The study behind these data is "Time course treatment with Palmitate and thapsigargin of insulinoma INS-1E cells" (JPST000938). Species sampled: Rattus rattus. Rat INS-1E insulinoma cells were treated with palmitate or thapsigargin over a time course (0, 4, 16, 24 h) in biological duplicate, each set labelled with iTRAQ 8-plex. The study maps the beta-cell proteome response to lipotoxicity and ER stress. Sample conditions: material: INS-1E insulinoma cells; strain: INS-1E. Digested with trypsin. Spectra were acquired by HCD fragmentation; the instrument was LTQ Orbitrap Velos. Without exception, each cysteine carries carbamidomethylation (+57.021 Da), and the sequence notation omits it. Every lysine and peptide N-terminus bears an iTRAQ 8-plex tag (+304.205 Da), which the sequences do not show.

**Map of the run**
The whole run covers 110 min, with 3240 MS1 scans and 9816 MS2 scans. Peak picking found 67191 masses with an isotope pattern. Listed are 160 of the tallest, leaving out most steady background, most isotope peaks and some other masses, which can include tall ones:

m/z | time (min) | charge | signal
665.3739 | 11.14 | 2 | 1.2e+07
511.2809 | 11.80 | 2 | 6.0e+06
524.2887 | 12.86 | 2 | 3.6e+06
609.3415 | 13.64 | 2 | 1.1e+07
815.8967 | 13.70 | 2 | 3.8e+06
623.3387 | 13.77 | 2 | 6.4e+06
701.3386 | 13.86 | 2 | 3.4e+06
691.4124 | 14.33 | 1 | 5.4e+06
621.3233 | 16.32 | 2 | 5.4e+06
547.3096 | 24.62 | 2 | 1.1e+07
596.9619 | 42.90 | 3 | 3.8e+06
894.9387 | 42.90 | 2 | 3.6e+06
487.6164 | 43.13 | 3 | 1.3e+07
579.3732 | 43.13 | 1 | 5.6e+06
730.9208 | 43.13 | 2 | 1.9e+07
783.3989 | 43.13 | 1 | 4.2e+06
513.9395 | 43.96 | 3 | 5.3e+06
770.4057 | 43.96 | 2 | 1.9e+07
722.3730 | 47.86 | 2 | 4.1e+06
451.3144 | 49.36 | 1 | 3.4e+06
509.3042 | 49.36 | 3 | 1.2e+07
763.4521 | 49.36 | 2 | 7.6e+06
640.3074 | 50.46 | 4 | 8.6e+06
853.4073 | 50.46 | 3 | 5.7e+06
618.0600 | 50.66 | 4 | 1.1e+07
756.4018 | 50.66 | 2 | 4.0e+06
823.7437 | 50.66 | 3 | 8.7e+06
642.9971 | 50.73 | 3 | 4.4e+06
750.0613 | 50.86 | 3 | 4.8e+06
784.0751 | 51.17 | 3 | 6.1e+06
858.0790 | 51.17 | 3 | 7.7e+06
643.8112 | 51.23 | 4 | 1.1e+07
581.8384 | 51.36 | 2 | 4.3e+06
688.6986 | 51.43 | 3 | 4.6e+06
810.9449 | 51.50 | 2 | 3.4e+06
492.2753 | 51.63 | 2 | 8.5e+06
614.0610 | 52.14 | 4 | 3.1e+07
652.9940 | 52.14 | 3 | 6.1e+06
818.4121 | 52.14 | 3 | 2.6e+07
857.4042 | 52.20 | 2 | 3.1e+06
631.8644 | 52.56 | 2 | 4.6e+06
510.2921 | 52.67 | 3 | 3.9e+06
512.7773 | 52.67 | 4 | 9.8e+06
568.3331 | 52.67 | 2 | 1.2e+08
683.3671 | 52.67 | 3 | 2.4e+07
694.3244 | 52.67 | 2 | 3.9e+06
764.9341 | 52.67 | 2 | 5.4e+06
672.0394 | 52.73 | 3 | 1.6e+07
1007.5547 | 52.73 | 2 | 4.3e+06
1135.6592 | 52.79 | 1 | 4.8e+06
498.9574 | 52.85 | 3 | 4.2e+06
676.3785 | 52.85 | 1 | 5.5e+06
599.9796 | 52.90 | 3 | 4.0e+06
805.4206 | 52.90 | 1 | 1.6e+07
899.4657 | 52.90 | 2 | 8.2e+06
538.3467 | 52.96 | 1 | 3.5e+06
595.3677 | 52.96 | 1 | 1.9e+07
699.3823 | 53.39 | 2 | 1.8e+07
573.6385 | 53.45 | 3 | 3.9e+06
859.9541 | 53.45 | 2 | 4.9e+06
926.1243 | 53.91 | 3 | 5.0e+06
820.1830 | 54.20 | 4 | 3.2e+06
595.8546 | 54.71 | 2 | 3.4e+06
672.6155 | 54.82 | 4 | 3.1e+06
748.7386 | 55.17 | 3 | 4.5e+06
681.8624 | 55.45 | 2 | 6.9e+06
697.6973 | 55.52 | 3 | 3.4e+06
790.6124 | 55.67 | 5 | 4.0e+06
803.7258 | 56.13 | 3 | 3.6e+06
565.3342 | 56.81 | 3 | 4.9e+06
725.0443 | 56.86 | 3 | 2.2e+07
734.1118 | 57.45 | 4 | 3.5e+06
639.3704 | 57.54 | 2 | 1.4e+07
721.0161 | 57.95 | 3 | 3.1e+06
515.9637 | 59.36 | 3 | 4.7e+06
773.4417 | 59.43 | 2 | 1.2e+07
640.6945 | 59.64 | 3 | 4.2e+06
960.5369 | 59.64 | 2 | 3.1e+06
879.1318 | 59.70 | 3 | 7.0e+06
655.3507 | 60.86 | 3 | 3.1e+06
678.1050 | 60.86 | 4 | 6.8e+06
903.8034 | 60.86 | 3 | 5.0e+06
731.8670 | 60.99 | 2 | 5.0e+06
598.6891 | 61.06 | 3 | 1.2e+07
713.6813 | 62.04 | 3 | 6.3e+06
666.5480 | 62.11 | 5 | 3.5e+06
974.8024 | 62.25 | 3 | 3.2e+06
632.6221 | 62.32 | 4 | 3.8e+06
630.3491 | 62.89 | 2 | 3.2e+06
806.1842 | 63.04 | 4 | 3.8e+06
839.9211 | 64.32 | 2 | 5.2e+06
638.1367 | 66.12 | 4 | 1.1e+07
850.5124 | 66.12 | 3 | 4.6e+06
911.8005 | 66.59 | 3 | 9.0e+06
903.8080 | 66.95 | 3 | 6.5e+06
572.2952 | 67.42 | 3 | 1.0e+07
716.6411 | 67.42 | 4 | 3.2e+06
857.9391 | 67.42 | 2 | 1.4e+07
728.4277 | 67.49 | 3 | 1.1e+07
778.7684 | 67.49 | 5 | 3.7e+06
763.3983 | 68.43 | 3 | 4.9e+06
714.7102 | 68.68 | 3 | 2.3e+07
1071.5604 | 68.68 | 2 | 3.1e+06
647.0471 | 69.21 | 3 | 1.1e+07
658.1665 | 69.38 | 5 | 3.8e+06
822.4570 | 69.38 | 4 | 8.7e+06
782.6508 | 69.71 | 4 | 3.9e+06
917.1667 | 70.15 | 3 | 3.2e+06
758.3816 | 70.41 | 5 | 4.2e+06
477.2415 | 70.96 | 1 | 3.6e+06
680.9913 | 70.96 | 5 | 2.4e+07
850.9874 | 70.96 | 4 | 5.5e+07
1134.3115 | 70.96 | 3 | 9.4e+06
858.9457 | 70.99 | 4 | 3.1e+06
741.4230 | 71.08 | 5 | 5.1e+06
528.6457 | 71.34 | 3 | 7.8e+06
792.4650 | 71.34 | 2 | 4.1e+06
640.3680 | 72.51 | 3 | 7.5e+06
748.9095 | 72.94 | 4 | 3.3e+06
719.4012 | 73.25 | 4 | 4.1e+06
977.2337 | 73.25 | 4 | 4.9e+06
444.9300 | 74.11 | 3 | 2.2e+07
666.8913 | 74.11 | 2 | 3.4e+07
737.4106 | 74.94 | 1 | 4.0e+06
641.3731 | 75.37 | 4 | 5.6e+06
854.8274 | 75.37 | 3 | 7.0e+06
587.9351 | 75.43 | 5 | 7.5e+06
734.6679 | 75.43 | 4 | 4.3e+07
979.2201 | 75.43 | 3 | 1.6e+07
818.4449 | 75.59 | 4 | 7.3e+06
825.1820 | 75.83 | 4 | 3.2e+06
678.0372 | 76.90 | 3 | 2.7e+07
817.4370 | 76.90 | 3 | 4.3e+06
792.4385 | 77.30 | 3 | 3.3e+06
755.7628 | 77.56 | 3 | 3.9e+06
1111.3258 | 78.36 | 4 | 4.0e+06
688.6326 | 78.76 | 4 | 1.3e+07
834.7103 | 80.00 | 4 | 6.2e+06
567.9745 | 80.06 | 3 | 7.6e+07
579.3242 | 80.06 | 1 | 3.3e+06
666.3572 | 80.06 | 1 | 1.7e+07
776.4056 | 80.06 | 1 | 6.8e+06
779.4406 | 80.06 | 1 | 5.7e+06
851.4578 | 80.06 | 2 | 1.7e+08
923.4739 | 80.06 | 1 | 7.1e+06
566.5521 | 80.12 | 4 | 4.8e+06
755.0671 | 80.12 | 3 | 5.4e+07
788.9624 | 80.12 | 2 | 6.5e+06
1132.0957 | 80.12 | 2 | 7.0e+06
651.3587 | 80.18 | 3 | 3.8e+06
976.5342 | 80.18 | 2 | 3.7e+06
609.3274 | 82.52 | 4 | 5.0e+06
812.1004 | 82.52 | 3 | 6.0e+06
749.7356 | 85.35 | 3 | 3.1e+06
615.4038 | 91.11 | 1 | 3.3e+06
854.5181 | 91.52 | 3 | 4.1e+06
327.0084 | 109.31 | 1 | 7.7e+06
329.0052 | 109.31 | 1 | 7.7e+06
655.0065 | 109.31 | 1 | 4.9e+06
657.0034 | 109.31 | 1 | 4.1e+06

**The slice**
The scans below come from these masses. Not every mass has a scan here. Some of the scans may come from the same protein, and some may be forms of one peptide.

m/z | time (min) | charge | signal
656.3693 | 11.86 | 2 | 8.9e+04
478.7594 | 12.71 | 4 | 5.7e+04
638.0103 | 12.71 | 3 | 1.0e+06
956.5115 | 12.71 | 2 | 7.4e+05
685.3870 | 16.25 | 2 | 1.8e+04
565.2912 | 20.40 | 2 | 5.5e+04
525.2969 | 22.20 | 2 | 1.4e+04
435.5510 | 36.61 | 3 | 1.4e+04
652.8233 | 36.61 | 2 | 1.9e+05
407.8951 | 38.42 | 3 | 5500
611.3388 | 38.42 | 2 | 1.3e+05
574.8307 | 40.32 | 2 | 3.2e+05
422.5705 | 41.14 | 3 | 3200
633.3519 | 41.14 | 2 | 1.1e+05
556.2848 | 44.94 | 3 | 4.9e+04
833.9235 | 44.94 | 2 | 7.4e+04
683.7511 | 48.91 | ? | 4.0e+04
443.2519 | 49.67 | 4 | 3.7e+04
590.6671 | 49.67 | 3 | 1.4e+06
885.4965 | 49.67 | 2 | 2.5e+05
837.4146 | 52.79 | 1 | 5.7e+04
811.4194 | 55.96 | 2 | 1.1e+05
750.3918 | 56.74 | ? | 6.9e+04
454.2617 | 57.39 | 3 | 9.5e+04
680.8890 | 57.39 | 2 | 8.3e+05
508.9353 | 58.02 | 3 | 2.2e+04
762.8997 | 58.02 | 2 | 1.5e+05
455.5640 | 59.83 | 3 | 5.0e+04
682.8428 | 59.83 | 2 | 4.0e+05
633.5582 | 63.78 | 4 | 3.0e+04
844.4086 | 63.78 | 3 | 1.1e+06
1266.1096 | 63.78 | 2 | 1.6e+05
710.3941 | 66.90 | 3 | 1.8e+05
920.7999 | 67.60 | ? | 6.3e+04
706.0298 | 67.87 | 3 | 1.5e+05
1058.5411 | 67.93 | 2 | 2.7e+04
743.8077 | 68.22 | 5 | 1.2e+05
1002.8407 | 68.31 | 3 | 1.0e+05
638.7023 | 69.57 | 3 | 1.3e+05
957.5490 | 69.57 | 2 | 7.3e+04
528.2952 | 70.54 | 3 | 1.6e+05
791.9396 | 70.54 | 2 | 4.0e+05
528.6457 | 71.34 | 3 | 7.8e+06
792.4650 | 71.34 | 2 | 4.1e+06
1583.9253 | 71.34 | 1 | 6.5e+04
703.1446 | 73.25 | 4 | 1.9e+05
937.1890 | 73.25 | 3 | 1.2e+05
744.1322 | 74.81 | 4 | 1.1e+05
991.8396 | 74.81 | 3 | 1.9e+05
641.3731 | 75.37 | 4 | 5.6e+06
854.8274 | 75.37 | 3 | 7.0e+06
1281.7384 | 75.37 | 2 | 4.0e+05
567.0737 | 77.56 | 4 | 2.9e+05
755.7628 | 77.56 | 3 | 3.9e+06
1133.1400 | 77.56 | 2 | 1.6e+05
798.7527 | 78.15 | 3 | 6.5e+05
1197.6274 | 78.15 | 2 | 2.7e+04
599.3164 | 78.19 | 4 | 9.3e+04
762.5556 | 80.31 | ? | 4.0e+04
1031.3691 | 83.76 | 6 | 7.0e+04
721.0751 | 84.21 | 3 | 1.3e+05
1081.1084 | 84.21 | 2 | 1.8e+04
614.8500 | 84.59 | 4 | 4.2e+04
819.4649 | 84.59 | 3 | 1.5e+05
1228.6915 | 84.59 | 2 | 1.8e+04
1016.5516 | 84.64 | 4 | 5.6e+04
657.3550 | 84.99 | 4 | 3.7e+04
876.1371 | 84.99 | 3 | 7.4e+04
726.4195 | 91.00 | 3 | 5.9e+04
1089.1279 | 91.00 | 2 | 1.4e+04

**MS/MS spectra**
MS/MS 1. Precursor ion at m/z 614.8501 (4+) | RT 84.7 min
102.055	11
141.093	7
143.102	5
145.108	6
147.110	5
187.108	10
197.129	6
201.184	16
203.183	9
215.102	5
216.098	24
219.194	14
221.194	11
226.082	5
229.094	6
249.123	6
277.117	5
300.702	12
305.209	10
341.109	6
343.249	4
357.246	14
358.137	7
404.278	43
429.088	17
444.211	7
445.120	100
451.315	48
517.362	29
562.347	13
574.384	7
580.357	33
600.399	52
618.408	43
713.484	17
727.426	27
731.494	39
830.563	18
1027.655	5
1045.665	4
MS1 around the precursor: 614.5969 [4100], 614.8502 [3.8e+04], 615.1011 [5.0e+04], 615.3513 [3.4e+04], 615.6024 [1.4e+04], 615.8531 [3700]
Match: VLTLVSQIDVNNEFEK
Confidence: 99%
Matched peaks:
m/z 102.055: Imm-E
m/z 187.108: int VS
m/z 215.102: int DV
m/z 216.098: int SQ
m/z 229.094: int NN
m/z 249.123: int EF-CO
m/z 277.117: int EF
m/z 305.209: tag ion
m/z 358.137: int NNE
m/z 404.278: b_1
m/z 444.211: int SQID
m/z 451.315: y_1
m/z 517.362: b_2
m/z 562.347: y_2-H2O
m/z 580.357: y_2
m/z 600.399: b_3-H2O
m/z 618.408: b_3
m/z 713.484: b_4-H2O
m/z 727.426: y_3
m/z 731.494: b_4
m/z 830.563: b_5

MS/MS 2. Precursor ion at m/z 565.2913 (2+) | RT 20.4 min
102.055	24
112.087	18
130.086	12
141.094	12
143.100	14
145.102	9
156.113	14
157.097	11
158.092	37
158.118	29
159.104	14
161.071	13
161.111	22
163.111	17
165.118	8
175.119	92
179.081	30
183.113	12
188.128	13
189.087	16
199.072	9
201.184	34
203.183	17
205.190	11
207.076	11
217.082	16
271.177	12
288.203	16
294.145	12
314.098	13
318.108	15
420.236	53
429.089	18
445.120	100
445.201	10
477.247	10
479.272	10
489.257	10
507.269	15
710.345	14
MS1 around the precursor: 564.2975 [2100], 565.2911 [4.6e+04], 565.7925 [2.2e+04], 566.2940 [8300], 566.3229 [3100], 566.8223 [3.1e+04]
Match: no confident match

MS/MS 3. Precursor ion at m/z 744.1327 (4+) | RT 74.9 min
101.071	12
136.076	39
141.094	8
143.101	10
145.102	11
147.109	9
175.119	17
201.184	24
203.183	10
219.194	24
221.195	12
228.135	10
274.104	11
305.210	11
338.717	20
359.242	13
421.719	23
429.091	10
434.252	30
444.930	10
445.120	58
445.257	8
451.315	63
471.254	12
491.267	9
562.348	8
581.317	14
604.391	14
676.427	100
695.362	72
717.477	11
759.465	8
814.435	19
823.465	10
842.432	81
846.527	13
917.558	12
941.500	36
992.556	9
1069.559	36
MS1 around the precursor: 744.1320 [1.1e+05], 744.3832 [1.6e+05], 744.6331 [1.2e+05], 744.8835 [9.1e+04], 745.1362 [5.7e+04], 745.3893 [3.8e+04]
Match: EFNFVQLSDAYSTGSSLM[Oxidation]PQK
Confidence: 90%
Matched peaks:
m/z 101.071: Imm-Q
m/z 136.076: Imm-Y
m/z 228.135: int VQ
m/z 274.104: int SDA
m/z 305.210: tag ion
m/z 338.717: y_3^2
m/z 434.252: b_1
m/z 451.315: y_1
m/z 562.348: y_2-NH3
m/z 581.317: b_2
m/z 676.427: y_3
m/z 695.362: b_3
m/z 759.465: y_4-CH4SO
m/z 814.435: a_4
m/z 823.465: y_4
m/z 842.432: b_4
m/z 941.500: b_5
m/z 1069.559: b_6

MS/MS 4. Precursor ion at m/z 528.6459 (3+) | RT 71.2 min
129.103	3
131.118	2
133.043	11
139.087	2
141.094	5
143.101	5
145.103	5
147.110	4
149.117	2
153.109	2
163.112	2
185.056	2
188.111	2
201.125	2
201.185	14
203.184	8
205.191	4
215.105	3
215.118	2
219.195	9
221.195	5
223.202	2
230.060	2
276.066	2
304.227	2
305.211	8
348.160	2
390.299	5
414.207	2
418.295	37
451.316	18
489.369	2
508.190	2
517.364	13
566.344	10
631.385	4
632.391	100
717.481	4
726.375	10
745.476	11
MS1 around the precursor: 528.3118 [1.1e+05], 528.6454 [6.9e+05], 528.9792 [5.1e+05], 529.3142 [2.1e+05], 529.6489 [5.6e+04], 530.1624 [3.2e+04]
Match: LVDIICDK
Confidence: 99%
Matched peaks:
m/z 133.043: Imm-C(cam)
m/z 215.105: int VD
m/z 276.066: int CD
m/z 305.211: tag ion
m/z 390.299: a_1
m/z 418.295: b_1
m/z 451.316: y_1
m/z 489.369: a_2
m/z 517.364: b_2
m/z 566.344: y_2
m/z 632.391: b_3
m/z 717.481: a_4
m/z 726.375: y_3
m/z 745.476: b_4

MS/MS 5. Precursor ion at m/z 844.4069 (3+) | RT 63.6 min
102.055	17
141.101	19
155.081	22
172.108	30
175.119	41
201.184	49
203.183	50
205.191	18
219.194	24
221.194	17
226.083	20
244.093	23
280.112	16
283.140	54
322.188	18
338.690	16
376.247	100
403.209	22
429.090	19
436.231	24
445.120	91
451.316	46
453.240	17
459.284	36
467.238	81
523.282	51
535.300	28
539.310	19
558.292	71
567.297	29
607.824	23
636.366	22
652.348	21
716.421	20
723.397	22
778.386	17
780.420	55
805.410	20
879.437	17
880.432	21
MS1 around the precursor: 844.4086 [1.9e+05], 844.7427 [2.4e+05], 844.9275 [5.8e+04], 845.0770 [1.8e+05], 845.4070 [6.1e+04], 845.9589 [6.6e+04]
Match: AM[Oxidation]LSGPGQFAENETNEVNFR
Confidence: 99%
Matched peaks:
m/z 102.055: Imm-E
m/z 175.119: y_1
m/z 283.140: int PGQ
m/z 322.188: y_2
m/z 376.247: b_1
m/z 436.231: y_3
m/z 459.284: b_2-CH4SO
m/z 523.282: b_2
m/z 535.300: y_4
m/z 636.366: b_3
m/z 716.421: b_5-CH4SO
m/z 723.397: b_4
m/z 778.386: y_6
m/z 780.420: b_5
m/z 879.437: y_7

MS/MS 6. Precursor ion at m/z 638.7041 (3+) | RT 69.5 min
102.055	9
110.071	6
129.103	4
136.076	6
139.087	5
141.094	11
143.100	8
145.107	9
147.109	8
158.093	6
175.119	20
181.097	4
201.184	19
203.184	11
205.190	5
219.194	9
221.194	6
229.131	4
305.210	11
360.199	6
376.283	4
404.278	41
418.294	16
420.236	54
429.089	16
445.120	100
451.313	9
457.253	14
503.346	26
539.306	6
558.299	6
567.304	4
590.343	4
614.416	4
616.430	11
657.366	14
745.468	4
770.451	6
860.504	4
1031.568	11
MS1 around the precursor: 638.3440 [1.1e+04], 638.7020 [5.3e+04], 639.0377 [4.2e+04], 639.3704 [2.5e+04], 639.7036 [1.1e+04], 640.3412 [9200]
Match: VVLEDGNLLVTPGAGR
Confidence: 99%
Matched peaks:
m/z 102.055: Imm-E
m/z 158.093: y_1-NH3
m/z 175.119: y_1
m/z 229.131: y_5^2
m/z 305.210: tag ion
m/z 360.199: y_4
m/z 376.283: a_1
m/z 404.278: b_1
m/z 457.253: y_5
m/z 503.346: b_2
m/z 558.299: y_6
m/z 616.430: b_3
m/z 657.366: y_7
m/z 745.468: b_4
m/z 770.451: y_8
m/z 860.504: b_5
m/z 1031.568: b_7

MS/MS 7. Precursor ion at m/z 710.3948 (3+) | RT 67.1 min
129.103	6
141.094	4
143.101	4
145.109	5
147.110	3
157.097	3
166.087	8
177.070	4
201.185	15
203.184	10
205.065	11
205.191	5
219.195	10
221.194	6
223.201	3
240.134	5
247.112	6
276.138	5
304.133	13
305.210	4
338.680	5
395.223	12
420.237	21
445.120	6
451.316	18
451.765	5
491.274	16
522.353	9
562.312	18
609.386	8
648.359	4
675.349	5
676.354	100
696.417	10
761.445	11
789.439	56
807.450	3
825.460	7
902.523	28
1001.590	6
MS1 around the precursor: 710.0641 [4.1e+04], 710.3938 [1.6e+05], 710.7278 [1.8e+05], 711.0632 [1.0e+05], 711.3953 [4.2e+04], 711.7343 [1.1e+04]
Match: DAANILVM[Oxidation]GVESSAK
Confidence: 99%
Matched peaks:
m/z 129.103: int GV-CO
m/z 157.097: int GV
m/z 177.070: int M[Oxidation]G-CO
m/z 205.065: int M[Oxidation]G
m/z 247.112: int VM[Oxidation]
m/z 304.133: int VM[Oxidation]G
m/z 305.210: tag ion
m/z 420.237: b_1
m/z 451.316: y_1
m/z 491.274: b_2
m/z 522.353: y_2
m/z 562.312: b_3
m/z 609.386: y_3
m/z 648.359: a_4
m/z 676.354: b_4
m/z 696.417: y_4
m/z 761.445: a_5
m/z 789.439: b_5
m/z 807.450: y_5-H2O
m/z 825.460: y_5
m/z 902.523: b_6
m/z 1001.590: b_7

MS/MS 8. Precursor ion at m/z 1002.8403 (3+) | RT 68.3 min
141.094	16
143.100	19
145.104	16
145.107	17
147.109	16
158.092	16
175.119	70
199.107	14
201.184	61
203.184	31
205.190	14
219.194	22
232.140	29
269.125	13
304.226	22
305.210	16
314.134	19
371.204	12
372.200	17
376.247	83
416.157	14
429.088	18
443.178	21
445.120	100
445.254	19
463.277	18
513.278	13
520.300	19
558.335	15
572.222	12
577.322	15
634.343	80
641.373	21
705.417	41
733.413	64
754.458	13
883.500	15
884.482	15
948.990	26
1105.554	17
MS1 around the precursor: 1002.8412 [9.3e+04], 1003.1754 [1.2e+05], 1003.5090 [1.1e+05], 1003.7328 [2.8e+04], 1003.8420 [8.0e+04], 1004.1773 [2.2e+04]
Match: not identified

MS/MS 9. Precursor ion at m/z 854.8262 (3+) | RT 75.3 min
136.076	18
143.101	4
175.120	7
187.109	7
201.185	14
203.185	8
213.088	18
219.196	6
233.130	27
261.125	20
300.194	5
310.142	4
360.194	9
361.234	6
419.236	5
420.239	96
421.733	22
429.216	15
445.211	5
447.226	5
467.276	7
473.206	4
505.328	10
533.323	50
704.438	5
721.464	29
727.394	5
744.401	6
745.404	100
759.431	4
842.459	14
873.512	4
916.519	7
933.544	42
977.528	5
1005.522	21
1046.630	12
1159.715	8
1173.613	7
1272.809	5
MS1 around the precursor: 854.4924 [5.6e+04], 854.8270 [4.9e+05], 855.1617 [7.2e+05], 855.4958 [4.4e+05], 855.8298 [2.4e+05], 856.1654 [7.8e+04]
Match: DLPDPYVSVLLLPDKNR
Confidence: 99%
Matched peaks:
m/z 136.076: Imm-Y
m/z 175.120: y_1
m/z 187.109: int VS
m/z 213.088: int PD
m/z 233.130: int PY-CO
m/z 261.125: int PY
m/z 300.194: int SVL
m/z 310.142: int PDP
m/z 360.194: int PYV
m/z 361.234: y_3^2
m/z 420.239: b_1
m/z 447.226: int PYVS
m/z 467.276: y_5^2
m/z 473.206: int PDPY
m/z 505.328: a_2
m/z 533.323: b_2
m/z 704.438: y_3-NH3
m/z 721.464: y_3
m/z 727.394: b_4-H2O
m/z 745.404: b_4
m/z 759.431: int PDKN
m/z 842.459: b_5
m/z 916.519: y_5-NH3
m/z 933.544: y_5
m/z 977.528: a_6
m/z 1005.522: b_6
m/z 1046.630: y_6
m/z 1159.715: y_7
m/z 1173.613: b_8-H2O
m/z 1272.809: y_8

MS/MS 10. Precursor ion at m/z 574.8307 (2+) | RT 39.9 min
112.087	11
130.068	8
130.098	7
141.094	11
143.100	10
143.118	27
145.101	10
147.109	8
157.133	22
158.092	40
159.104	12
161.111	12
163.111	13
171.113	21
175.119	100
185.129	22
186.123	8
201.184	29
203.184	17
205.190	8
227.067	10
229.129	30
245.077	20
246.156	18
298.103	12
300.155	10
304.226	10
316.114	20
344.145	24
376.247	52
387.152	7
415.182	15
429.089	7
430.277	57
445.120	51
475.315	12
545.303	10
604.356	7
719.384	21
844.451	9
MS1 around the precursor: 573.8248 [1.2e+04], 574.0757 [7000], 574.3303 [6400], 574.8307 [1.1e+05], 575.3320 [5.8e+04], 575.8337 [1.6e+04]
Match: AVEDAIAR
Confidence: 99%
Matched peaks:
m/z 112.087: Imm-R-NH3
m/z 157.133: int AI-CO
m/z 158.092: y_1-NH3
m/z 175.119: y_1
m/z 185.129: int AI
m/z 227.067: int ED-H2O
m/z 229.129: y_2-NH3
m/z 245.077: int ED
m/z 246.156: y_2
m/z 298.103: int EDA-H2O
m/z 300.155: int DAI
m/z 316.114: int EDA
m/z 344.145: int VED
m/z 376.247: b_1
m/z 415.182: int VEDA
m/z 430.277: y_4
m/z 475.315: b_2
m/z 545.303: y_5
m/z 604.356: b_3
m/z 719.384: b_4

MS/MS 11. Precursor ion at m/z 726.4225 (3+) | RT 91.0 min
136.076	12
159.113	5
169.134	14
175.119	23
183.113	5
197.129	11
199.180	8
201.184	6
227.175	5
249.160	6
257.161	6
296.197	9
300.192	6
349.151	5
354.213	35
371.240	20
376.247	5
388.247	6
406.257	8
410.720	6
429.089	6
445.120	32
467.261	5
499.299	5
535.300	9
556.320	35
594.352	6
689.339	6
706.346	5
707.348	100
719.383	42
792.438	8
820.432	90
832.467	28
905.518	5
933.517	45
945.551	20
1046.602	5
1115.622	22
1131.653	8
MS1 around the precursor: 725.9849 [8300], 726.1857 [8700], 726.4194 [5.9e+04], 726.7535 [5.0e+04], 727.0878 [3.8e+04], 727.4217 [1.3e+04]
Match: TEGDLLLSVLLYGQPVR
Confidence: 99%
Matched peaks:
m/z 136.076: Imm-Y
m/z 169.134: int PV-CO
m/z 175.119: y_1
m/z 197.129: int PV
m/z 199.180: int LL-CO
m/z 227.175: int LL
m/z 257.161: y_2-NH3
m/z 300.192: int LSV
m/z 349.151: int YGQ
m/z 354.213: y_3-NH3
m/z 371.240: y_3
m/z 406.257: b_1
m/z 499.299: y_4
m/z 535.300: b_2
m/z 556.320: y_5
m/z 689.339: b_4-H2O
m/z 707.348: b_4
m/z 719.383: y_6
m/z 792.438: a_5
m/z 820.432: b_5
m/z 832.467: y_7
m/z 905.518: a_6
m/z 933.517: b_6
m/z 945.551: y_8
m/z 1046.602: b_7
m/z 1115.622: b_8-H2O
m/z 1131.653: y_10

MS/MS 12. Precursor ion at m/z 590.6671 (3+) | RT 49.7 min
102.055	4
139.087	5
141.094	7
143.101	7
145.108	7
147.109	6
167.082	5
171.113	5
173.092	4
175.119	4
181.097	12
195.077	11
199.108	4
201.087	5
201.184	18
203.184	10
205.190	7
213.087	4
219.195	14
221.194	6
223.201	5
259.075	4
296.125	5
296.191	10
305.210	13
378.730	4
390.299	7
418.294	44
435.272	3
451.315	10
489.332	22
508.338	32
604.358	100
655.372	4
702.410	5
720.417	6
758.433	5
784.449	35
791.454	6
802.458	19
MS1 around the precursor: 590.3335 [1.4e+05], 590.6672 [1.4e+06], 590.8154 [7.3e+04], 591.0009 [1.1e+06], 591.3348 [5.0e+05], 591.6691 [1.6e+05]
Match: IADPTLAEM[Oxidation]GK
Confidence: 99%
Matched peaks:
m/z 102.055: Imm-E
m/z 171.113: int PT-CO
m/z 173.092: int AE-CO
m/z 181.097: int PT-H2O
m/z 199.108: int PT
m/z 201.087: int AE
m/z 213.087: int DP
m/z 305.210: tag ion
m/z 390.299: a_1
m/z 418.294: b_1
m/z 451.315: y_1
m/z 489.332: b_2
m/z 508.338: y_2
m/z 604.358: b_3
m/z 655.372: y_3
m/z 720.417: y_4-CH4SO
m/z 791.454: y_5-CH4SO
m/z 802.458: b_5

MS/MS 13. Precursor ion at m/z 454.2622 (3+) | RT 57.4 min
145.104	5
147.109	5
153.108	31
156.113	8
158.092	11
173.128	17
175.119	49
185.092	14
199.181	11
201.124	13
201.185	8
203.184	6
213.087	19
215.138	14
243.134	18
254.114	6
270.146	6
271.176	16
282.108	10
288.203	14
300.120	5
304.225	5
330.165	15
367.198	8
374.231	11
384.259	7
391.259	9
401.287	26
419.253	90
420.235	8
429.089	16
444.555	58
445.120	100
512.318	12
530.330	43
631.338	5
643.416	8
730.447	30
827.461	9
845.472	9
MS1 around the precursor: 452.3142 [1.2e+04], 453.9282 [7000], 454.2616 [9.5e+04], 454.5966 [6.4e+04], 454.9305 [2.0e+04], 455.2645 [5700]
Match: NPDSLELIR
Confidence: 99%
Matched peaks:
m/z 158.092: y_1-NH3
m/z 173.128: int SL-CO
m/z 175.119: y_1
m/z 185.092: int PD-CO
m/z 201.124: int SL
m/z 213.087: int PD
m/z 215.138: int LE-CO
m/z 243.134: int LE
m/z 271.176: y_2-NH3
m/z 282.108: int PDS-H2O
m/z 288.203: y_2
m/z 300.120: int PDS
m/z 330.165: int SLE
m/z 384.259: y_3-NH3
m/z 391.259: a_1
m/z 401.287: y_3
m/z 419.253: b_1
m/z 512.318: y_4-H2O
m/z 530.330: y_4
m/z 631.338: b_3
m/z 643.416: y_5
m/z 730.447: y_6
m/z 827.461: y_7-H2O
m/z 845.472: y_7

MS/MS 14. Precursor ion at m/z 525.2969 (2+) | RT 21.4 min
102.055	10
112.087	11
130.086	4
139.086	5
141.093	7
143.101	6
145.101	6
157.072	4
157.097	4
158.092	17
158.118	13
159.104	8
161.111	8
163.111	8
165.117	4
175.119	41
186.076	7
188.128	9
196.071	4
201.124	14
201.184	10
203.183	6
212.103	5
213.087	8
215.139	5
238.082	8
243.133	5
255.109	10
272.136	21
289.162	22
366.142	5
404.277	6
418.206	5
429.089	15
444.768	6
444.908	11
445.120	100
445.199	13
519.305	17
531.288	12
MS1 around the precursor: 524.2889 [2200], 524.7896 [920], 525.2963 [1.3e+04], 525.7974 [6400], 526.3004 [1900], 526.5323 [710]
Match: unknown

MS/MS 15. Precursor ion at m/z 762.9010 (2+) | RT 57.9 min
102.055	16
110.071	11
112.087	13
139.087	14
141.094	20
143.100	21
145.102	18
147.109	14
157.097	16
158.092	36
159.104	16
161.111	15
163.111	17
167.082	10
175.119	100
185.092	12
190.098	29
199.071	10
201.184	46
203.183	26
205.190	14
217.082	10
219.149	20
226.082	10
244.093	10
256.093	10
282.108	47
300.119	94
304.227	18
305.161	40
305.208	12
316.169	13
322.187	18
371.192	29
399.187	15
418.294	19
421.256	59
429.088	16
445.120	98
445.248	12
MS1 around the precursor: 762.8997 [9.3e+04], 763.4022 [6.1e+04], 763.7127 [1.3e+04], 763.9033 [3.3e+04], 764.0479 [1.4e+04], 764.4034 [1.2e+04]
Match: IGSENPSDVFR
Confidence: 90%
Matched peaks:
m/z 102.055: Imm-E
m/z 112.087: Imm-R-NH3
m/z 158.092: y_1-NH3
m/z 175.119: y_1
m/z 282.108: int PSD-H2O
m/z 300.119: int PSD
m/z 305.161: y_2-NH3
m/z 305.208: tag ion
m/z 322.187: y_2
m/z 399.187: int PSDV
m/z 418.294: b_1
m/z 421.256: y_3

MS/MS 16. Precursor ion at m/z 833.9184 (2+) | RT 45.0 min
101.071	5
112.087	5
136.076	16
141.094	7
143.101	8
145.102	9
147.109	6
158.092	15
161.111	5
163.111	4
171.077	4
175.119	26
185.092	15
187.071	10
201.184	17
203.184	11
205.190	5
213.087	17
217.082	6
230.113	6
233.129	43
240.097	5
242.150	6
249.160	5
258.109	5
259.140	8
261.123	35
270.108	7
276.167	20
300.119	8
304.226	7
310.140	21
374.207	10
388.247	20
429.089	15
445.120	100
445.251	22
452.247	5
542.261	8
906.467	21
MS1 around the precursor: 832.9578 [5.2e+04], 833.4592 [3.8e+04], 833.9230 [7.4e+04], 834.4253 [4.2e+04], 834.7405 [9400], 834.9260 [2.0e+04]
Match: M[Oxidation]PPDPYLQETR
Confidence: 90%
Matched peaks:
m/z 101.071: Imm-Q
m/z 112.087: Imm-R-NH3
m/z 136.076: Imm-Y
m/z 158.092: y_1-NH3
m/z 175.119: y_1
m/z 259.140: y_2-NH3
m/z 276.167: y_2
m/z 452.247: b_1
m/z 906.467: y_7

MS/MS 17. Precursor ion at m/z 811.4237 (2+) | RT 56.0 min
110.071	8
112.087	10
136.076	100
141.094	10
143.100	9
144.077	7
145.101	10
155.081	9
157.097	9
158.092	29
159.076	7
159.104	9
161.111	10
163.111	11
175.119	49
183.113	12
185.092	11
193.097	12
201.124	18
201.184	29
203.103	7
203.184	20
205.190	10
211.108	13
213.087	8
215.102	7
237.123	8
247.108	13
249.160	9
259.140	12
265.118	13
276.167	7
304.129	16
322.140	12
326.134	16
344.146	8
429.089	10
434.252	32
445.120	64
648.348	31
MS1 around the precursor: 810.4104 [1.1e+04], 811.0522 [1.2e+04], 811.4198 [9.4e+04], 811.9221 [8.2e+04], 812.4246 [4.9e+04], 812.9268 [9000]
Match: EVDLYTGYTTR
Confidence: 90%
Matched peaks:
m/z 112.087: Imm-R-NH3
m/z 136.076: Imm-Y
m/z 158.092: y_1-NH3
m/z 175.119: y_1
m/z 259.140: y_2-NH3
m/z 276.167: y_2
m/z 304.129: int YTG-H2O
m/z 322.140: int YTG
m/z 434.252: b_1
m/z 648.348: b_3

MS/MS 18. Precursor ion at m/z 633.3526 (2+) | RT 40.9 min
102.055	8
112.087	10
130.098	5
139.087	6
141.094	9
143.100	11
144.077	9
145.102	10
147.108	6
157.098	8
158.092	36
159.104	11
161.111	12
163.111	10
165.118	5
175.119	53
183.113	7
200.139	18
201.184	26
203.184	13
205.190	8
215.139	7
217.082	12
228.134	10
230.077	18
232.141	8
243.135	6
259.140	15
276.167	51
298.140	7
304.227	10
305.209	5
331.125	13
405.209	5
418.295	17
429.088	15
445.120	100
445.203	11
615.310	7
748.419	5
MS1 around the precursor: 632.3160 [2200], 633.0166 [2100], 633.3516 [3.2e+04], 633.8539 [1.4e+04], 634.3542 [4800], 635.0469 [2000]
Match: LTDNLETR
Confidence: 95%
Matched peaks:
m/z 102.055: Imm-E
m/z 112.087: Imm-R-NH3
m/z 158.092: y_1-NH3
m/z 175.119: y_1
m/z 259.140: y_2-NH3
m/z 276.167: y_2
m/z 305.209: tag ion
m/z 331.125: int TDN
m/z 405.209: y_3
m/z 418.295: b_1
m/z 615.310: y_5-NH3
m/z 748.419: b_4

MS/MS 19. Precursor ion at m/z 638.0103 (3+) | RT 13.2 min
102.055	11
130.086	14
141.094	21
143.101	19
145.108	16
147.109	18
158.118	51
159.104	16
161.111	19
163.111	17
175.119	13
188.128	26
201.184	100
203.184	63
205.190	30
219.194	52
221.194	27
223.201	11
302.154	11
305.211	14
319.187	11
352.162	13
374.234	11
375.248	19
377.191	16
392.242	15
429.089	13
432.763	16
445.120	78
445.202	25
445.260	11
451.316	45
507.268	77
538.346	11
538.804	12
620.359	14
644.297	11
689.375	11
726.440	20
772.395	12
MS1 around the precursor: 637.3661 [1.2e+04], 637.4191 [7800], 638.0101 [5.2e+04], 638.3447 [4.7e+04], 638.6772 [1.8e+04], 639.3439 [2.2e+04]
Match: SDISEPDREQK
Confidence: 99%
Matched peaks:
m/z 102.055: Imm-E
m/z 305.211: tag ion
m/z 392.242: b_1
m/z 432.763: y_4^2
m/z 451.316: y_1
m/z 507.268: b_2
m/z 538.804: y_6^2
m/z 620.359: b_3
m/z 689.375: b_4-H2O

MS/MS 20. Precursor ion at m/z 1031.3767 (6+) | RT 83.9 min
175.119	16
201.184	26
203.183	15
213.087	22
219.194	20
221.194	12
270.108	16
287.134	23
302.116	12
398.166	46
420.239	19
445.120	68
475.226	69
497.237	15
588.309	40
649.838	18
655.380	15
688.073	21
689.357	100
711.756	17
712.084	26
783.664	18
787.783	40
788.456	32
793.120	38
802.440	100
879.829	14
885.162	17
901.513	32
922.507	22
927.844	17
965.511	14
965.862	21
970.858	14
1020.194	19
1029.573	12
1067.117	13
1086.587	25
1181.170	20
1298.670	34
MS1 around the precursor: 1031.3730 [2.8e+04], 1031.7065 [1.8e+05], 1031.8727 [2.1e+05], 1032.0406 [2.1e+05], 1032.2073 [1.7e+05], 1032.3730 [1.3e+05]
Match: not identified

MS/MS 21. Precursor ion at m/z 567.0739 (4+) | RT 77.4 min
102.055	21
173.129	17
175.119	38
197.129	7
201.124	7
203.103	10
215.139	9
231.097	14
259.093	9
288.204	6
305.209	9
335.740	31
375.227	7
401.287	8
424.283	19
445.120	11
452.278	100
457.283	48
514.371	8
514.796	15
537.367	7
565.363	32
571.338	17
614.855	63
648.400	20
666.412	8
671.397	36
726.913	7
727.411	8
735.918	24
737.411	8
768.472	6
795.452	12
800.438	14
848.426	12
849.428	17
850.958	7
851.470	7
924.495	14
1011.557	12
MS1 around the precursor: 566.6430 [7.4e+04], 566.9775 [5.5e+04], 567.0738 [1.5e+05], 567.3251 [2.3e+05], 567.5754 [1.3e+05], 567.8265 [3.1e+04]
Match: FLTEELSLDQDRIIIR
Confidence: 99%
Matched peaks:
m/z 102.055: Imm-E
m/z 173.129: int LS-CO
m/z 175.119: y_1
m/z 197.129: int LT-H2O
m/z 201.124: int LS
m/z 203.103: int TE-CO
m/z 215.139: int LT
m/z 231.097: int TE
m/z 259.093: int EE
m/z 288.204: y_2
m/z 305.209: tag ion
m/z 335.740: y_5^2
m/z 401.287: y_3
m/z 424.283: a_1
m/z 452.278: b_1
m/z 457.283: y_7^2
m/z 514.371: y_4
m/z 514.796: y_8^2
m/z 537.367: a_2
m/z 565.363: b_2
m/z 571.338: y_9^2
m/z 614.855: y_10^2
m/z 648.400: b_3-H2O
m/z 666.412: b_3
m/z 671.397: y_11^2
m/z 726.913: y_12-H2O^2
m/z 727.411: y_12-NH3^2
m/z 735.918: y_12^2
m/z 768.472: y_6-NH3
m/z 795.452: b_4
m/z 800.438: y_13^2
m/z 850.958: y_14^2
m/z 851.470: y_14^2 M+1
m/z 924.495: b_5
m/z 1011.557: y_8-NH3

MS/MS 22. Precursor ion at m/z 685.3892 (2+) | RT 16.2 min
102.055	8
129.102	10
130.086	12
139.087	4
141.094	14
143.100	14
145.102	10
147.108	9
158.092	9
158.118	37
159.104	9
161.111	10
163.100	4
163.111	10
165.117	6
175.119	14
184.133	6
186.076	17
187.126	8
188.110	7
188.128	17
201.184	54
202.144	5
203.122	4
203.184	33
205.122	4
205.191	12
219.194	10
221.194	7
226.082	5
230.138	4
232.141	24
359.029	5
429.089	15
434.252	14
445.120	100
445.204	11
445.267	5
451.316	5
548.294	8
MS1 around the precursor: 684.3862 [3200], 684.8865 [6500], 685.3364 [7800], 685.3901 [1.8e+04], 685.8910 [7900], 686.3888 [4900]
Match: unassigned

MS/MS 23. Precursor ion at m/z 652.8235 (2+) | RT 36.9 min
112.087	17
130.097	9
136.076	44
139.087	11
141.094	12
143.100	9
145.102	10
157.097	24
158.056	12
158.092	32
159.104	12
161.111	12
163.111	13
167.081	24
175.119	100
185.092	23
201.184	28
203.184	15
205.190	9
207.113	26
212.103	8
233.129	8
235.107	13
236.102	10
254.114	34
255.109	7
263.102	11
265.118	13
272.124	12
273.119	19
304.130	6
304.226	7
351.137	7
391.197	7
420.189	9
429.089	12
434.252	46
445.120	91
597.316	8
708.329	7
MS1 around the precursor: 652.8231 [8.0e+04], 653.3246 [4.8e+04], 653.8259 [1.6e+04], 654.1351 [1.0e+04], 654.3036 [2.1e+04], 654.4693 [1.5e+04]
Match: EYPSSFDR
Confidence: 90%
Matched peaks:
m/z 112.087: Imm-R-NH3
m/z 136.076: Imm-Y
m/z 158.092: y_1-NH3
m/z 175.119: y_1
m/z 254.114: y_4-NH3^2
m/z 272.124: int PSS
m/z 273.119: y_2-NH3
m/z 420.189: y_3-NH3
m/z 434.252: b_1
m/z 597.316: b_2
m/z 708.329: y_6

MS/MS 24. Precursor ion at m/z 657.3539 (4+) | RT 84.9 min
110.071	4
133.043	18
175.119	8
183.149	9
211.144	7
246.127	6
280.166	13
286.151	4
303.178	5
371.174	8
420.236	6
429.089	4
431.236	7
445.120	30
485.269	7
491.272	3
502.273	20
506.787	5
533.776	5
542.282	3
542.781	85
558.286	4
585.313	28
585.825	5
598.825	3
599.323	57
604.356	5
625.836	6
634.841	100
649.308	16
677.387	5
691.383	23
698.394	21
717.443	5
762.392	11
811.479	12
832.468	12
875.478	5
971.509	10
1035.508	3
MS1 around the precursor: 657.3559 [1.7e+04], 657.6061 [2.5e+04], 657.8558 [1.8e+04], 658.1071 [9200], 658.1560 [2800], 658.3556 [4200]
Match: DALLDHDLALPLCLLM[Oxidation]AQQR
Confidence: 99%
Matched peaks:
m/z 110.071: Imm-H
m/z 133.043: Imm-C(cam)
m/z 175.119: y_1
m/z 183.149: int LP-CO
m/z 211.144: int LP
m/z 286.151: y_2-NH3
m/z 303.178: y_2
m/z 371.174: int PLC
m/z 420.236: b_1
m/z 431.236: y_3
m/z 485.269: b_6^2
m/z 491.272: b_2
m/z 502.273: y_4
m/z 533.776: b_7-H2O^2
m/z 542.781: b_7^2
m/z 585.313: y_5-CH4SO
m/z 599.323: b_8^2
m/z 604.356: b_3
m/z 625.836: b_9-H2O^2
m/z 634.841: b_9^2
m/z 649.308: y_5
m/z 691.383: b_10^2
m/z 698.394: y_6-CH4SO
m/z 717.443: b_4
m/z 762.392: y_6
m/z 811.479: y_7-CH4SO
m/z 832.468: b_5
m/z 875.478: y_7
m/z 971.509: y_8-CH4SO
m/z 1035.508: y_8

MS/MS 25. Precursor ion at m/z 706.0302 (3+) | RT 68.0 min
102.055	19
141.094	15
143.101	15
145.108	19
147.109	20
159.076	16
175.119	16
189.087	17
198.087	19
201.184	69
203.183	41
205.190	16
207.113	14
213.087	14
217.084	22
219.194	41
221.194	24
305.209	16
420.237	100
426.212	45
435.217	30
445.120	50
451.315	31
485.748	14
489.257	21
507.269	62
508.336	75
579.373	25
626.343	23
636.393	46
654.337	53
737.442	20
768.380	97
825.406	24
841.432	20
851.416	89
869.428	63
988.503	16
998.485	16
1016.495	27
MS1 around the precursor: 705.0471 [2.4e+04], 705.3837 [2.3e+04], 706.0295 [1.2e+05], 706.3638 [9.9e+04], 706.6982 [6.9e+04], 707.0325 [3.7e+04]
Match: DSFNTFFSETGAGK
Confidence: 99%
Matched peaks:
m/z 102.055: Imm-E
m/z 159.076: int TG
m/z 189.087: int SE-CO
m/z 217.084: int SE
m/z 305.209: tag ion
m/z 420.237: b_1
m/z 451.315: y_1
m/z 489.257: b_2-H2O
m/z 507.269: b_2
m/z 508.336: y_2
m/z 579.373: y_3
m/z 626.343: a_3
m/z 636.393: y_4
m/z 654.337: b_3
m/z 737.442: y_5
m/z 768.380: b_4
m/z 841.432: a_5
m/z 851.416: b_5-H2O
m/z 869.428: b_5
m/z 988.503: a_6
m/z 998.485: b_6-H2O
m/z 1016.495: b_6

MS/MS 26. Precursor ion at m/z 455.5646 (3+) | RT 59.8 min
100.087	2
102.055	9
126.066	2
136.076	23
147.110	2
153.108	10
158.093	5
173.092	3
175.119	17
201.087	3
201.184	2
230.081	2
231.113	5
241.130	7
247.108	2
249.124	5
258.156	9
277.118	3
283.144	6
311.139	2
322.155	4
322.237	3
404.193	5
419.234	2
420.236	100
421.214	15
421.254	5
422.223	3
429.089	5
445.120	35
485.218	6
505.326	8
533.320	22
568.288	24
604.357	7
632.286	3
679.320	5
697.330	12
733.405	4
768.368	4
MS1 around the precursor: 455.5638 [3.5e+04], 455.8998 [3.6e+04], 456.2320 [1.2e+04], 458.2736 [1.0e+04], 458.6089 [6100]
Match: DLAEFYM[Oxidation]R
Confidence: 99%
Matched peaks:
m/z 102.055: Imm-E
m/z 136.076: Imm-Y
m/z 158.093: y_1-NH3
m/z 173.092: int AE-CO
m/z 175.119: y_1
m/z 201.087: int AE
m/z 249.124: int EF-CO
m/z 258.156: y_2-CH4SO
m/z 277.118: int EF
m/z 283.144: int FY-CO
m/z 311.139: int FY
m/z 322.155: y_2
m/z 420.236: b_1
m/z 421.214: y_3-CH4SO
m/z 422.223: y_3-CH4SO M+1
m/z 485.218: y_3
m/z 505.326: a_2
m/z 533.320: b_2
m/z 568.288: y_4-CH4SO
m/z 604.357: b_3
m/z 632.286: y_4
m/z 697.330: y_5-CH4SO
m/z 733.405: b_4
m/z 768.368: y_6-CH4SO

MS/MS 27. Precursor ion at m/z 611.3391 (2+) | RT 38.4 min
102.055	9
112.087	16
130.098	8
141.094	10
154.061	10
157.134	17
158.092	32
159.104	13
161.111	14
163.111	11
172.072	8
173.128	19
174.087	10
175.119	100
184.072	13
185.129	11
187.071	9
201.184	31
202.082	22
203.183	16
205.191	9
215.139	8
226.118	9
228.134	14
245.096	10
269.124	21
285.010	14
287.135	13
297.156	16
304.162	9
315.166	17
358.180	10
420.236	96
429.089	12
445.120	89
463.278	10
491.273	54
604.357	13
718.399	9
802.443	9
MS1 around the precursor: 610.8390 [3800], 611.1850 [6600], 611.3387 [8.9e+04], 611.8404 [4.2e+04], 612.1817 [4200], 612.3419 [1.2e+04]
Match: DAINSLER
Confidence: 99%
Matched peaks:
m/z 102.055: Imm-E
m/z 112.087: Imm-R-NH3
m/z 157.134: int AI-CO
m/z 158.092: y_1-NH3
m/z 174.087: int NS-CO
m/z 175.119: y_1
m/z 184.072: int NS-H2O
m/z 185.129: int AI
m/z 202.082: int NS
m/z 228.134: int IN
m/z 287.135: y_2-NH3
m/z 297.156: int INS-H2O
m/z 304.162: y_2
m/z 315.166: int INS
m/z 420.236: b_1
m/z 463.278: a_2
m/z 491.273: b_2
m/z 604.357: b_3
m/z 718.399: b_4
m/z 802.443: y_7

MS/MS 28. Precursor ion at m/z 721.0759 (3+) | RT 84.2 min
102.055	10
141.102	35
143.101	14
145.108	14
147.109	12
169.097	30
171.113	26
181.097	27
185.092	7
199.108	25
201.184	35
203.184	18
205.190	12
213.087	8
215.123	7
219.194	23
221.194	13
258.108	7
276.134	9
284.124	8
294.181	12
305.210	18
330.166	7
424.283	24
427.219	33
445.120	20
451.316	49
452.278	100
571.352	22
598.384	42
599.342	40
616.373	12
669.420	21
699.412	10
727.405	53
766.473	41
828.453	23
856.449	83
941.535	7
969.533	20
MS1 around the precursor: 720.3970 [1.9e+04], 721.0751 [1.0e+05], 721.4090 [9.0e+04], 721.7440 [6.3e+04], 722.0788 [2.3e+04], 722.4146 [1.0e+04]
Match: FFQELPTLDPAFK
Confidence: 99%
Matched peaks:
m/z 102.055: Imm-E
m/z 141.102: int PA-CO
m/z 169.097: int PA
m/z 171.113: int PT-CO
m/z 181.097: int PT-H2O
m/z 185.092: int DP-CO
m/z 199.108: int PT
m/z 213.087: int DP
m/z 258.108: int QE
m/z 276.134: int FQ
m/z 284.124: int DPA
m/z 305.210: tag ion
m/z 330.166: int TLD
m/z 424.283: a_1
m/z 427.219: int PTLD
m/z 451.316: y_1
m/z 452.278: b_1
m/z 571.352: a_2
m/z 598.384: y_2
m/z 599.342: b_2
m/z 669.420: y_3
m/z 699.412: a_3
m/z 727.405: b_3
m/z 766.473: y_4
m/z 828.453: a_4
m/z 856.449: b_4
m/z 941.535: a_5
m/z 969.533: b_5

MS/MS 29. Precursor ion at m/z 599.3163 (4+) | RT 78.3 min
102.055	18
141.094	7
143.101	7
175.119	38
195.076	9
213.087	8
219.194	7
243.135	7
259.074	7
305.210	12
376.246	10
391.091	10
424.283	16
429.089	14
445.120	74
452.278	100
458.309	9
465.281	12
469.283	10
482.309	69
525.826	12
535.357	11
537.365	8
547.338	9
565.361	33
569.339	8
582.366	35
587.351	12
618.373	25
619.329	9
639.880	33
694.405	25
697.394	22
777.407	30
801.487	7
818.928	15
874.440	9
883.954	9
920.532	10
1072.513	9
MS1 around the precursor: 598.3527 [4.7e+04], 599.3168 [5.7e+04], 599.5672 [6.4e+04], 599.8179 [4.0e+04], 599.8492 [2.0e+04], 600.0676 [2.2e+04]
Match: FLEM[Oxidation]CDDLLARVEPPLR
Confidence: 99%
Matched peaks:
m/z 102.055: Imm-E
m/z 175.119: y_1
m/z 243.135: int LE
m/z 305.210: tag ion
m/z 391.091: int CDD
m/z 424.283: a_1
m/z 452.278: b_1
m/z 469.283: y_8^2
m/z 482.309: y_4
m/z 525.826: y_9^2
m/z 537.365: a_2
m/z 565.361: b_2
m/z 582.366: y_10^2
m/z 639.880: y_11^2
m/z 694.405: b_3
m/z 697.394: y_12^2
m/z 777.407: y_13^2
m/z 920.532: y_8-NH3

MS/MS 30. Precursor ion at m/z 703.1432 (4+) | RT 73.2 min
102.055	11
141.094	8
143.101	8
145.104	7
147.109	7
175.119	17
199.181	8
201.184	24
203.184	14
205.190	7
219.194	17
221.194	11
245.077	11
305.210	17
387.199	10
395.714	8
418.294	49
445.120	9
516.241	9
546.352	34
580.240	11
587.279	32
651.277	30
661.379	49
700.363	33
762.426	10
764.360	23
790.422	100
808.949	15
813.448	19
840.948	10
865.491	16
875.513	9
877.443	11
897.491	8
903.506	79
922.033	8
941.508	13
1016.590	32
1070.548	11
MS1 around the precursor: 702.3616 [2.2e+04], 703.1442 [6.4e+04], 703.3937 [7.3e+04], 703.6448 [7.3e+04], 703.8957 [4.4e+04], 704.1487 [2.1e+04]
Match: LQDELLLNKEQLLAEM[Oxidation]ER
Confidence: 99%
Matched peaks:
m/z 102.055: Imm-E
m/z 175.119: y_1
m/z 245.077: int DE
m/z 305.210: tag ion
m/z 387.199: y_3-CH4SO
m/z 418.294: b_1
m/z 516.241: y_4-CH4SO
m/z 546.352: b_2
m/z 580.240: y_4
m/z 587.279: y_5-CH4SO
m/z 651.277: y_5
m/z 661.379: b_3
m/z 700.363: y_6-CH4SO
m/z 762.426: a_4
m/z 764.360: y_6
m/z 790.422: b_4
m/z 808.949: y_11-CH4SO^2
m/z 813.448: y_7-CH4SO
m/z 840.948: y_11^2
m/z 865.491: y_12-CH4SO^2
m/z 875.513: a_5
m/z 877.443: y_7
m/z 897.491: y_12^2
m/z 903.506: b_5
m/z 941.508: y_8-CH4SO
m/z 1016.590: b_6
m/z 1070.548: y_9-CH4SO

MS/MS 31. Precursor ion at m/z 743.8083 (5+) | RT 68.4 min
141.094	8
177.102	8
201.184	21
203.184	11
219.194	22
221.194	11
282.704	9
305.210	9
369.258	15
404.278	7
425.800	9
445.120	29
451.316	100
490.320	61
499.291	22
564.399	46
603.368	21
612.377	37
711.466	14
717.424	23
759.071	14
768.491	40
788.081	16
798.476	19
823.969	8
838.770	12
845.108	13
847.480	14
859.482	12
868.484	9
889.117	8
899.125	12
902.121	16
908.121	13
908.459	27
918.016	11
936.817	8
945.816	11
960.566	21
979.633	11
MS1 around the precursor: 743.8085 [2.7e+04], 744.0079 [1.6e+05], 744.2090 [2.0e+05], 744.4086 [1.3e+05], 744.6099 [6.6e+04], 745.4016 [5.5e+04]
Match: KIEPELDGSSAVTSHDSSTNGLIGFIK
Confidence: 98%
Matched peaks:
m/z 282.704: y_2^2
m/z 305.210: tag ion
m/z 369.258: b_1^2
m/z 425.800: b_2^2
m/z 451.316: y_1
m/z 490.320: b_3^2
m/z 564.399: y_2
m/z 603.368: b_5^2
m/z 711.466: y_3
m/z 717.424: b_7^2
m/z 759.071: b_16^3
m/z 768.491: y_4
m/z 788.081: b_17^3
m/z 859.482: b_11-H2O^2
m/z 868.484: b_11^2
m/z 918.016: b_12^2
m/z 979.633: b_3

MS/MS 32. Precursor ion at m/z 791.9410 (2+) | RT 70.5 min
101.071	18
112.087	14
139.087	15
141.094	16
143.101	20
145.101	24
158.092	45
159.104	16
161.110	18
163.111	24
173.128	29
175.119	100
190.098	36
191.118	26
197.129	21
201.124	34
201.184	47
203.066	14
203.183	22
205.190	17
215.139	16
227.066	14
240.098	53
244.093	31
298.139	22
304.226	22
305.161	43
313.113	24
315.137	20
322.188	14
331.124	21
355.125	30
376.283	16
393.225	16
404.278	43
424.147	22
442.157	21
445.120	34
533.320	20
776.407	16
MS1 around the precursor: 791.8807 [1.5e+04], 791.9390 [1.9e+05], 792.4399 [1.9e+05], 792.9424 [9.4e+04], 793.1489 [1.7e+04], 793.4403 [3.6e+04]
Match: VEQDSLLTAFR
Confidence: 99%
Matched peaks:
m/z 101.071: Imm-Q
m/z 112.087: Imm-R-NH3
m/z 158.092: y_1-NH3
m/z 175.119: y_1
m/z 305.161: y_2-NH3
m/z 313.113: int QDS-H2O
m/z 322.188: y_2
m/z 331.124: int QDS
m/z 376.283: a_1
m/z 393.225: y_3
m/z 404.278: b_1
m/z 533.320: b_2
m/z 776.407: b_4

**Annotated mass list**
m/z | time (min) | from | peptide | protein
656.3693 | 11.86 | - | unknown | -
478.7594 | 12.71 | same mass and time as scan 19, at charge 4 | SDISEPDREQK | Thoc2
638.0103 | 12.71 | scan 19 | SDISEPDREQK | Thoc2
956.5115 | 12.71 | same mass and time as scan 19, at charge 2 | SDISEPDREQK | Thoc2
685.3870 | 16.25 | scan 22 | unknown | -
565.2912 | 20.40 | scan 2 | unknown | -
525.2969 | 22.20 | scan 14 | unknown | -
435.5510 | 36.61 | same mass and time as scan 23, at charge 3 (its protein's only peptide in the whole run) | EYPSSFDR | Mtch2 (rests on one peptide)
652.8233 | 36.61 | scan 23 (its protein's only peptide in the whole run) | EYPSSFDR | Mtch2 (rests on one peptide)
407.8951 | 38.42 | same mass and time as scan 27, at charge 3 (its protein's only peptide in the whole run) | DAINSLER | Kdm5b (rests on one peptide)
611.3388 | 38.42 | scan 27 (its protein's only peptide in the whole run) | DAINSLER | Kdm5b (rests on one peptide)
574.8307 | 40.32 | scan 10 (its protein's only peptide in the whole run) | AVEDAIAR | Zc3h18 (rests on one peptide)
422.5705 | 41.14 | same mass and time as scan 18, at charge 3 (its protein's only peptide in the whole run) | LTDNLETR | Myrf (rests on one peptide)
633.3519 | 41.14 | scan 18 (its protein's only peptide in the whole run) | LTDNLETR | Myrf (rests on one peptide)
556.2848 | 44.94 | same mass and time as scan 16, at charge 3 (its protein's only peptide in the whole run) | M[Oxidation]PPDPYLQETR | Prrt1 (rests on one peptide)
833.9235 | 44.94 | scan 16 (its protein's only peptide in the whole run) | M[Oxidation]PPDPYLQETR | Prrt1 (rests on one peptide)
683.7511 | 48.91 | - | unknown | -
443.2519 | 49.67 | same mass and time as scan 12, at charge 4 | IADPTLAEM[Oxidation]GK | Pdxdc1
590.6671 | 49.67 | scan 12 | IADPTLAEM[Oxidation]GK | Pdxdc1
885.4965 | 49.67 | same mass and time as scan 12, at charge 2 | IADPTLAEM[Oxidation]GK | Pdxdc1
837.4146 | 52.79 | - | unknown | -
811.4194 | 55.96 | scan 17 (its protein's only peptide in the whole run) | EVDLYTGYTTR | Pde10a (rests on one peptide)
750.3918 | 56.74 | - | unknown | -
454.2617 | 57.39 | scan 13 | NPDSLELIR | Asl
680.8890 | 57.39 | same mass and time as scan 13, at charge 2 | NPDSLELIR | Asl
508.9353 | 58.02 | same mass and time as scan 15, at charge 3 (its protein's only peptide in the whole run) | IGSENPSDVFR | Usp13 (rests on one peptide)
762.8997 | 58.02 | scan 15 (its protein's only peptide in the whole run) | IGSENPSDVFR | Usp13 (rests on one peptide)
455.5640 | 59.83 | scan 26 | DLAEFYM[Oxidation]R | Trappc10
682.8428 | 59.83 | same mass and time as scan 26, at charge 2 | DLAEFYM[Oxidation]R | Trappc10
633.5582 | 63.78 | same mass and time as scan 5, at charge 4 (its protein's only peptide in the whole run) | AM[Oxidation]LSGPGQFAENETNEVNFR | Eloc (rests on one peptide)
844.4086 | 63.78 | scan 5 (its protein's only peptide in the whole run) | AM[Oxidation]LSGPGQFAENETNEVNFR | Eloc (rests on one peptide)
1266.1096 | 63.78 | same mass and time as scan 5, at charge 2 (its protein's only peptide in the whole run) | AM[Oxidation]LSGPGQFAENETNEVNFR | Eloc (rests on one peptide)
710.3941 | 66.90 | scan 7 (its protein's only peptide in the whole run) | DAANILVM[Oxidation]GVESSAK | Rmnd1 (rests on one peptide)
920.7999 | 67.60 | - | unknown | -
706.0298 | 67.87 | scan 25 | DSFNTFFSETGAGK | Tuba1a (or a close relative)
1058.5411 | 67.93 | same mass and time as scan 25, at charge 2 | DSFNTFFSETGAGK | Tuba1a (or a close relative)
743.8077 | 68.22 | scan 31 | KIEPELDGSSAVTSHDSSTNGLIGFIK | Gpi
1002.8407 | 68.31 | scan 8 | unknown | -
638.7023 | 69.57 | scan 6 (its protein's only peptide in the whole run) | VVLEDGNLLVTPGAGR | Dpysl4 (rests on one peptide)
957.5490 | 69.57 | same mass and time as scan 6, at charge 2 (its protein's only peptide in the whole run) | VVLEDGNLLVTPGAGR | Dpysl4 (rests on one peptide)
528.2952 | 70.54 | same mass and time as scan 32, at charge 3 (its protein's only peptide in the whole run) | VEQDSLLTAFR | Atxn10 (rests on one peptide)
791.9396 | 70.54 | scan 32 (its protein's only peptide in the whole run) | VEQDSLLTAFR | Atxn10 (rests on one peptide)
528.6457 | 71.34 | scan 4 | LVDIICDK | Rab3d (or a close relative)
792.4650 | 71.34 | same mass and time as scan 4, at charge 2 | LVDIICDK | Rab3d (or a close relative)
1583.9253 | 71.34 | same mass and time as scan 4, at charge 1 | LVDIICDK | Rab3d (or a close relative)
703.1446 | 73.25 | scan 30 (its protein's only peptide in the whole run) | LQDELLLNKEQLLAEM[Oxidation]ER | RCG54528 (A6JB13) (rests on one peptide)
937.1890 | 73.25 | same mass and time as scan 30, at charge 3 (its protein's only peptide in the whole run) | LQDELLLNKEQLLAEM[Oxidation]ER | RCG54528 (A6JB13) (rests on one peptide)
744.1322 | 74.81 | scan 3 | EFNFVQLSDAYSTGSSLM[Oxidation]PQK | Asl
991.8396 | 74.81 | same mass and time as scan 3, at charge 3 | EFNFVQLSDAYSTGSSLM[Oxidation]PQK | Asl
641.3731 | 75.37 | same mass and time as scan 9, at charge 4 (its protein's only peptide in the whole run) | DLPDPYVSVLLLPDKNR | Esyt1 (rests on one peptide)
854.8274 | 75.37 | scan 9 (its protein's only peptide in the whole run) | DLPDPYVSVLLLPDKNR | Esyt1 (rests on one peptide)
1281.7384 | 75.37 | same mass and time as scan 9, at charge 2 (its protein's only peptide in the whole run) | DLPDPYVSVLLLPDKNR | Esyt1 (rests on one peptide)
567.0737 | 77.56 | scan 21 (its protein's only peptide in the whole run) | FLTEELSLDQDRIIIR | Ddt (rests on one peptide)
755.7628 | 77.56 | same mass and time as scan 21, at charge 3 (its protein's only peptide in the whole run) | FLTEELSLDQDRIIIR | Ddt (rests on one peptide)
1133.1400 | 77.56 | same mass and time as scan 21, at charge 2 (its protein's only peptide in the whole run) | FLTEELSLDQDRIIIR | Ddt (rests on one peptide)
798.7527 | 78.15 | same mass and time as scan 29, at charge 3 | FLEM[Oxidation]CDDLLARVEPPLR | Hspa4
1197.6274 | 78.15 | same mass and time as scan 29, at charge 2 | FLEM[Oxidation]CDDLLARVEPPLR | Hspa4
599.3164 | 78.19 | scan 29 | FLEM[Oxidation]CDDLLARVEPPLR | Hspa4
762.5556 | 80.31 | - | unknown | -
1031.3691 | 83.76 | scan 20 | unknown | -
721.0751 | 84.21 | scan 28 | FFQELPTLDPAFK | Pdxdc1
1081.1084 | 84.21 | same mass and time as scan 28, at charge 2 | FFQELPTLDPAFK | Pdxdc1
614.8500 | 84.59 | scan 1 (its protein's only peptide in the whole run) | VLTLVSQIDVNNEFEK | Nup205 (rests on one peptide)
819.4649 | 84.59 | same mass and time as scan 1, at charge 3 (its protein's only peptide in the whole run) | VLTLVSQIDVNNEFEK | Nup205 (rests on one peptide)
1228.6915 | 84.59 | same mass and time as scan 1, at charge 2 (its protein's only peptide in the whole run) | VLTLVSQIDVNNEFEK | Nup205 (rests on one peptide)
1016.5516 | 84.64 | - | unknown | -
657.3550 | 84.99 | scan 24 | DALLDHDLALPLCLLM[Oxidation]AQQR | Thoc2
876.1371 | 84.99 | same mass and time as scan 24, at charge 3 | DALLDHDLALPLCLLM[Oxidation]AQQR | Thoc2
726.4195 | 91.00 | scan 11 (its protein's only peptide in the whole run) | TEGDLLLSVLLYGQPVR | Trim3 (rests on one peptide)
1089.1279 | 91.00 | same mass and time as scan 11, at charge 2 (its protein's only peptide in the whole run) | TEGDLLLSVLLYGQPVR | Trim3 (rests on one peptide)

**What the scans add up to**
- Scans 3 and 13: 2 peptides of Argininosuccinate lyase (Asl, P20673, Rattus norvegicus). These scans cover residues 267-287 and 289-297 of its 461 residues.
- Scans 12 and 28: 2 peptides of Pyridoxal-dependent decarboxylase domain-containing protein 1 (Pdxdc1, G3V6B0, Rattus norvegicus). These scans cover residues 8-18 and 394-406 of its 785 residues.
- Scans 19 and 24: 2 peptides of THO complex subunit 2 (Thoc2, A0A0G2K8V3, Rattus norvegicus). These scans cover residues 731-750 and 1398-1408 of its 1621 residues.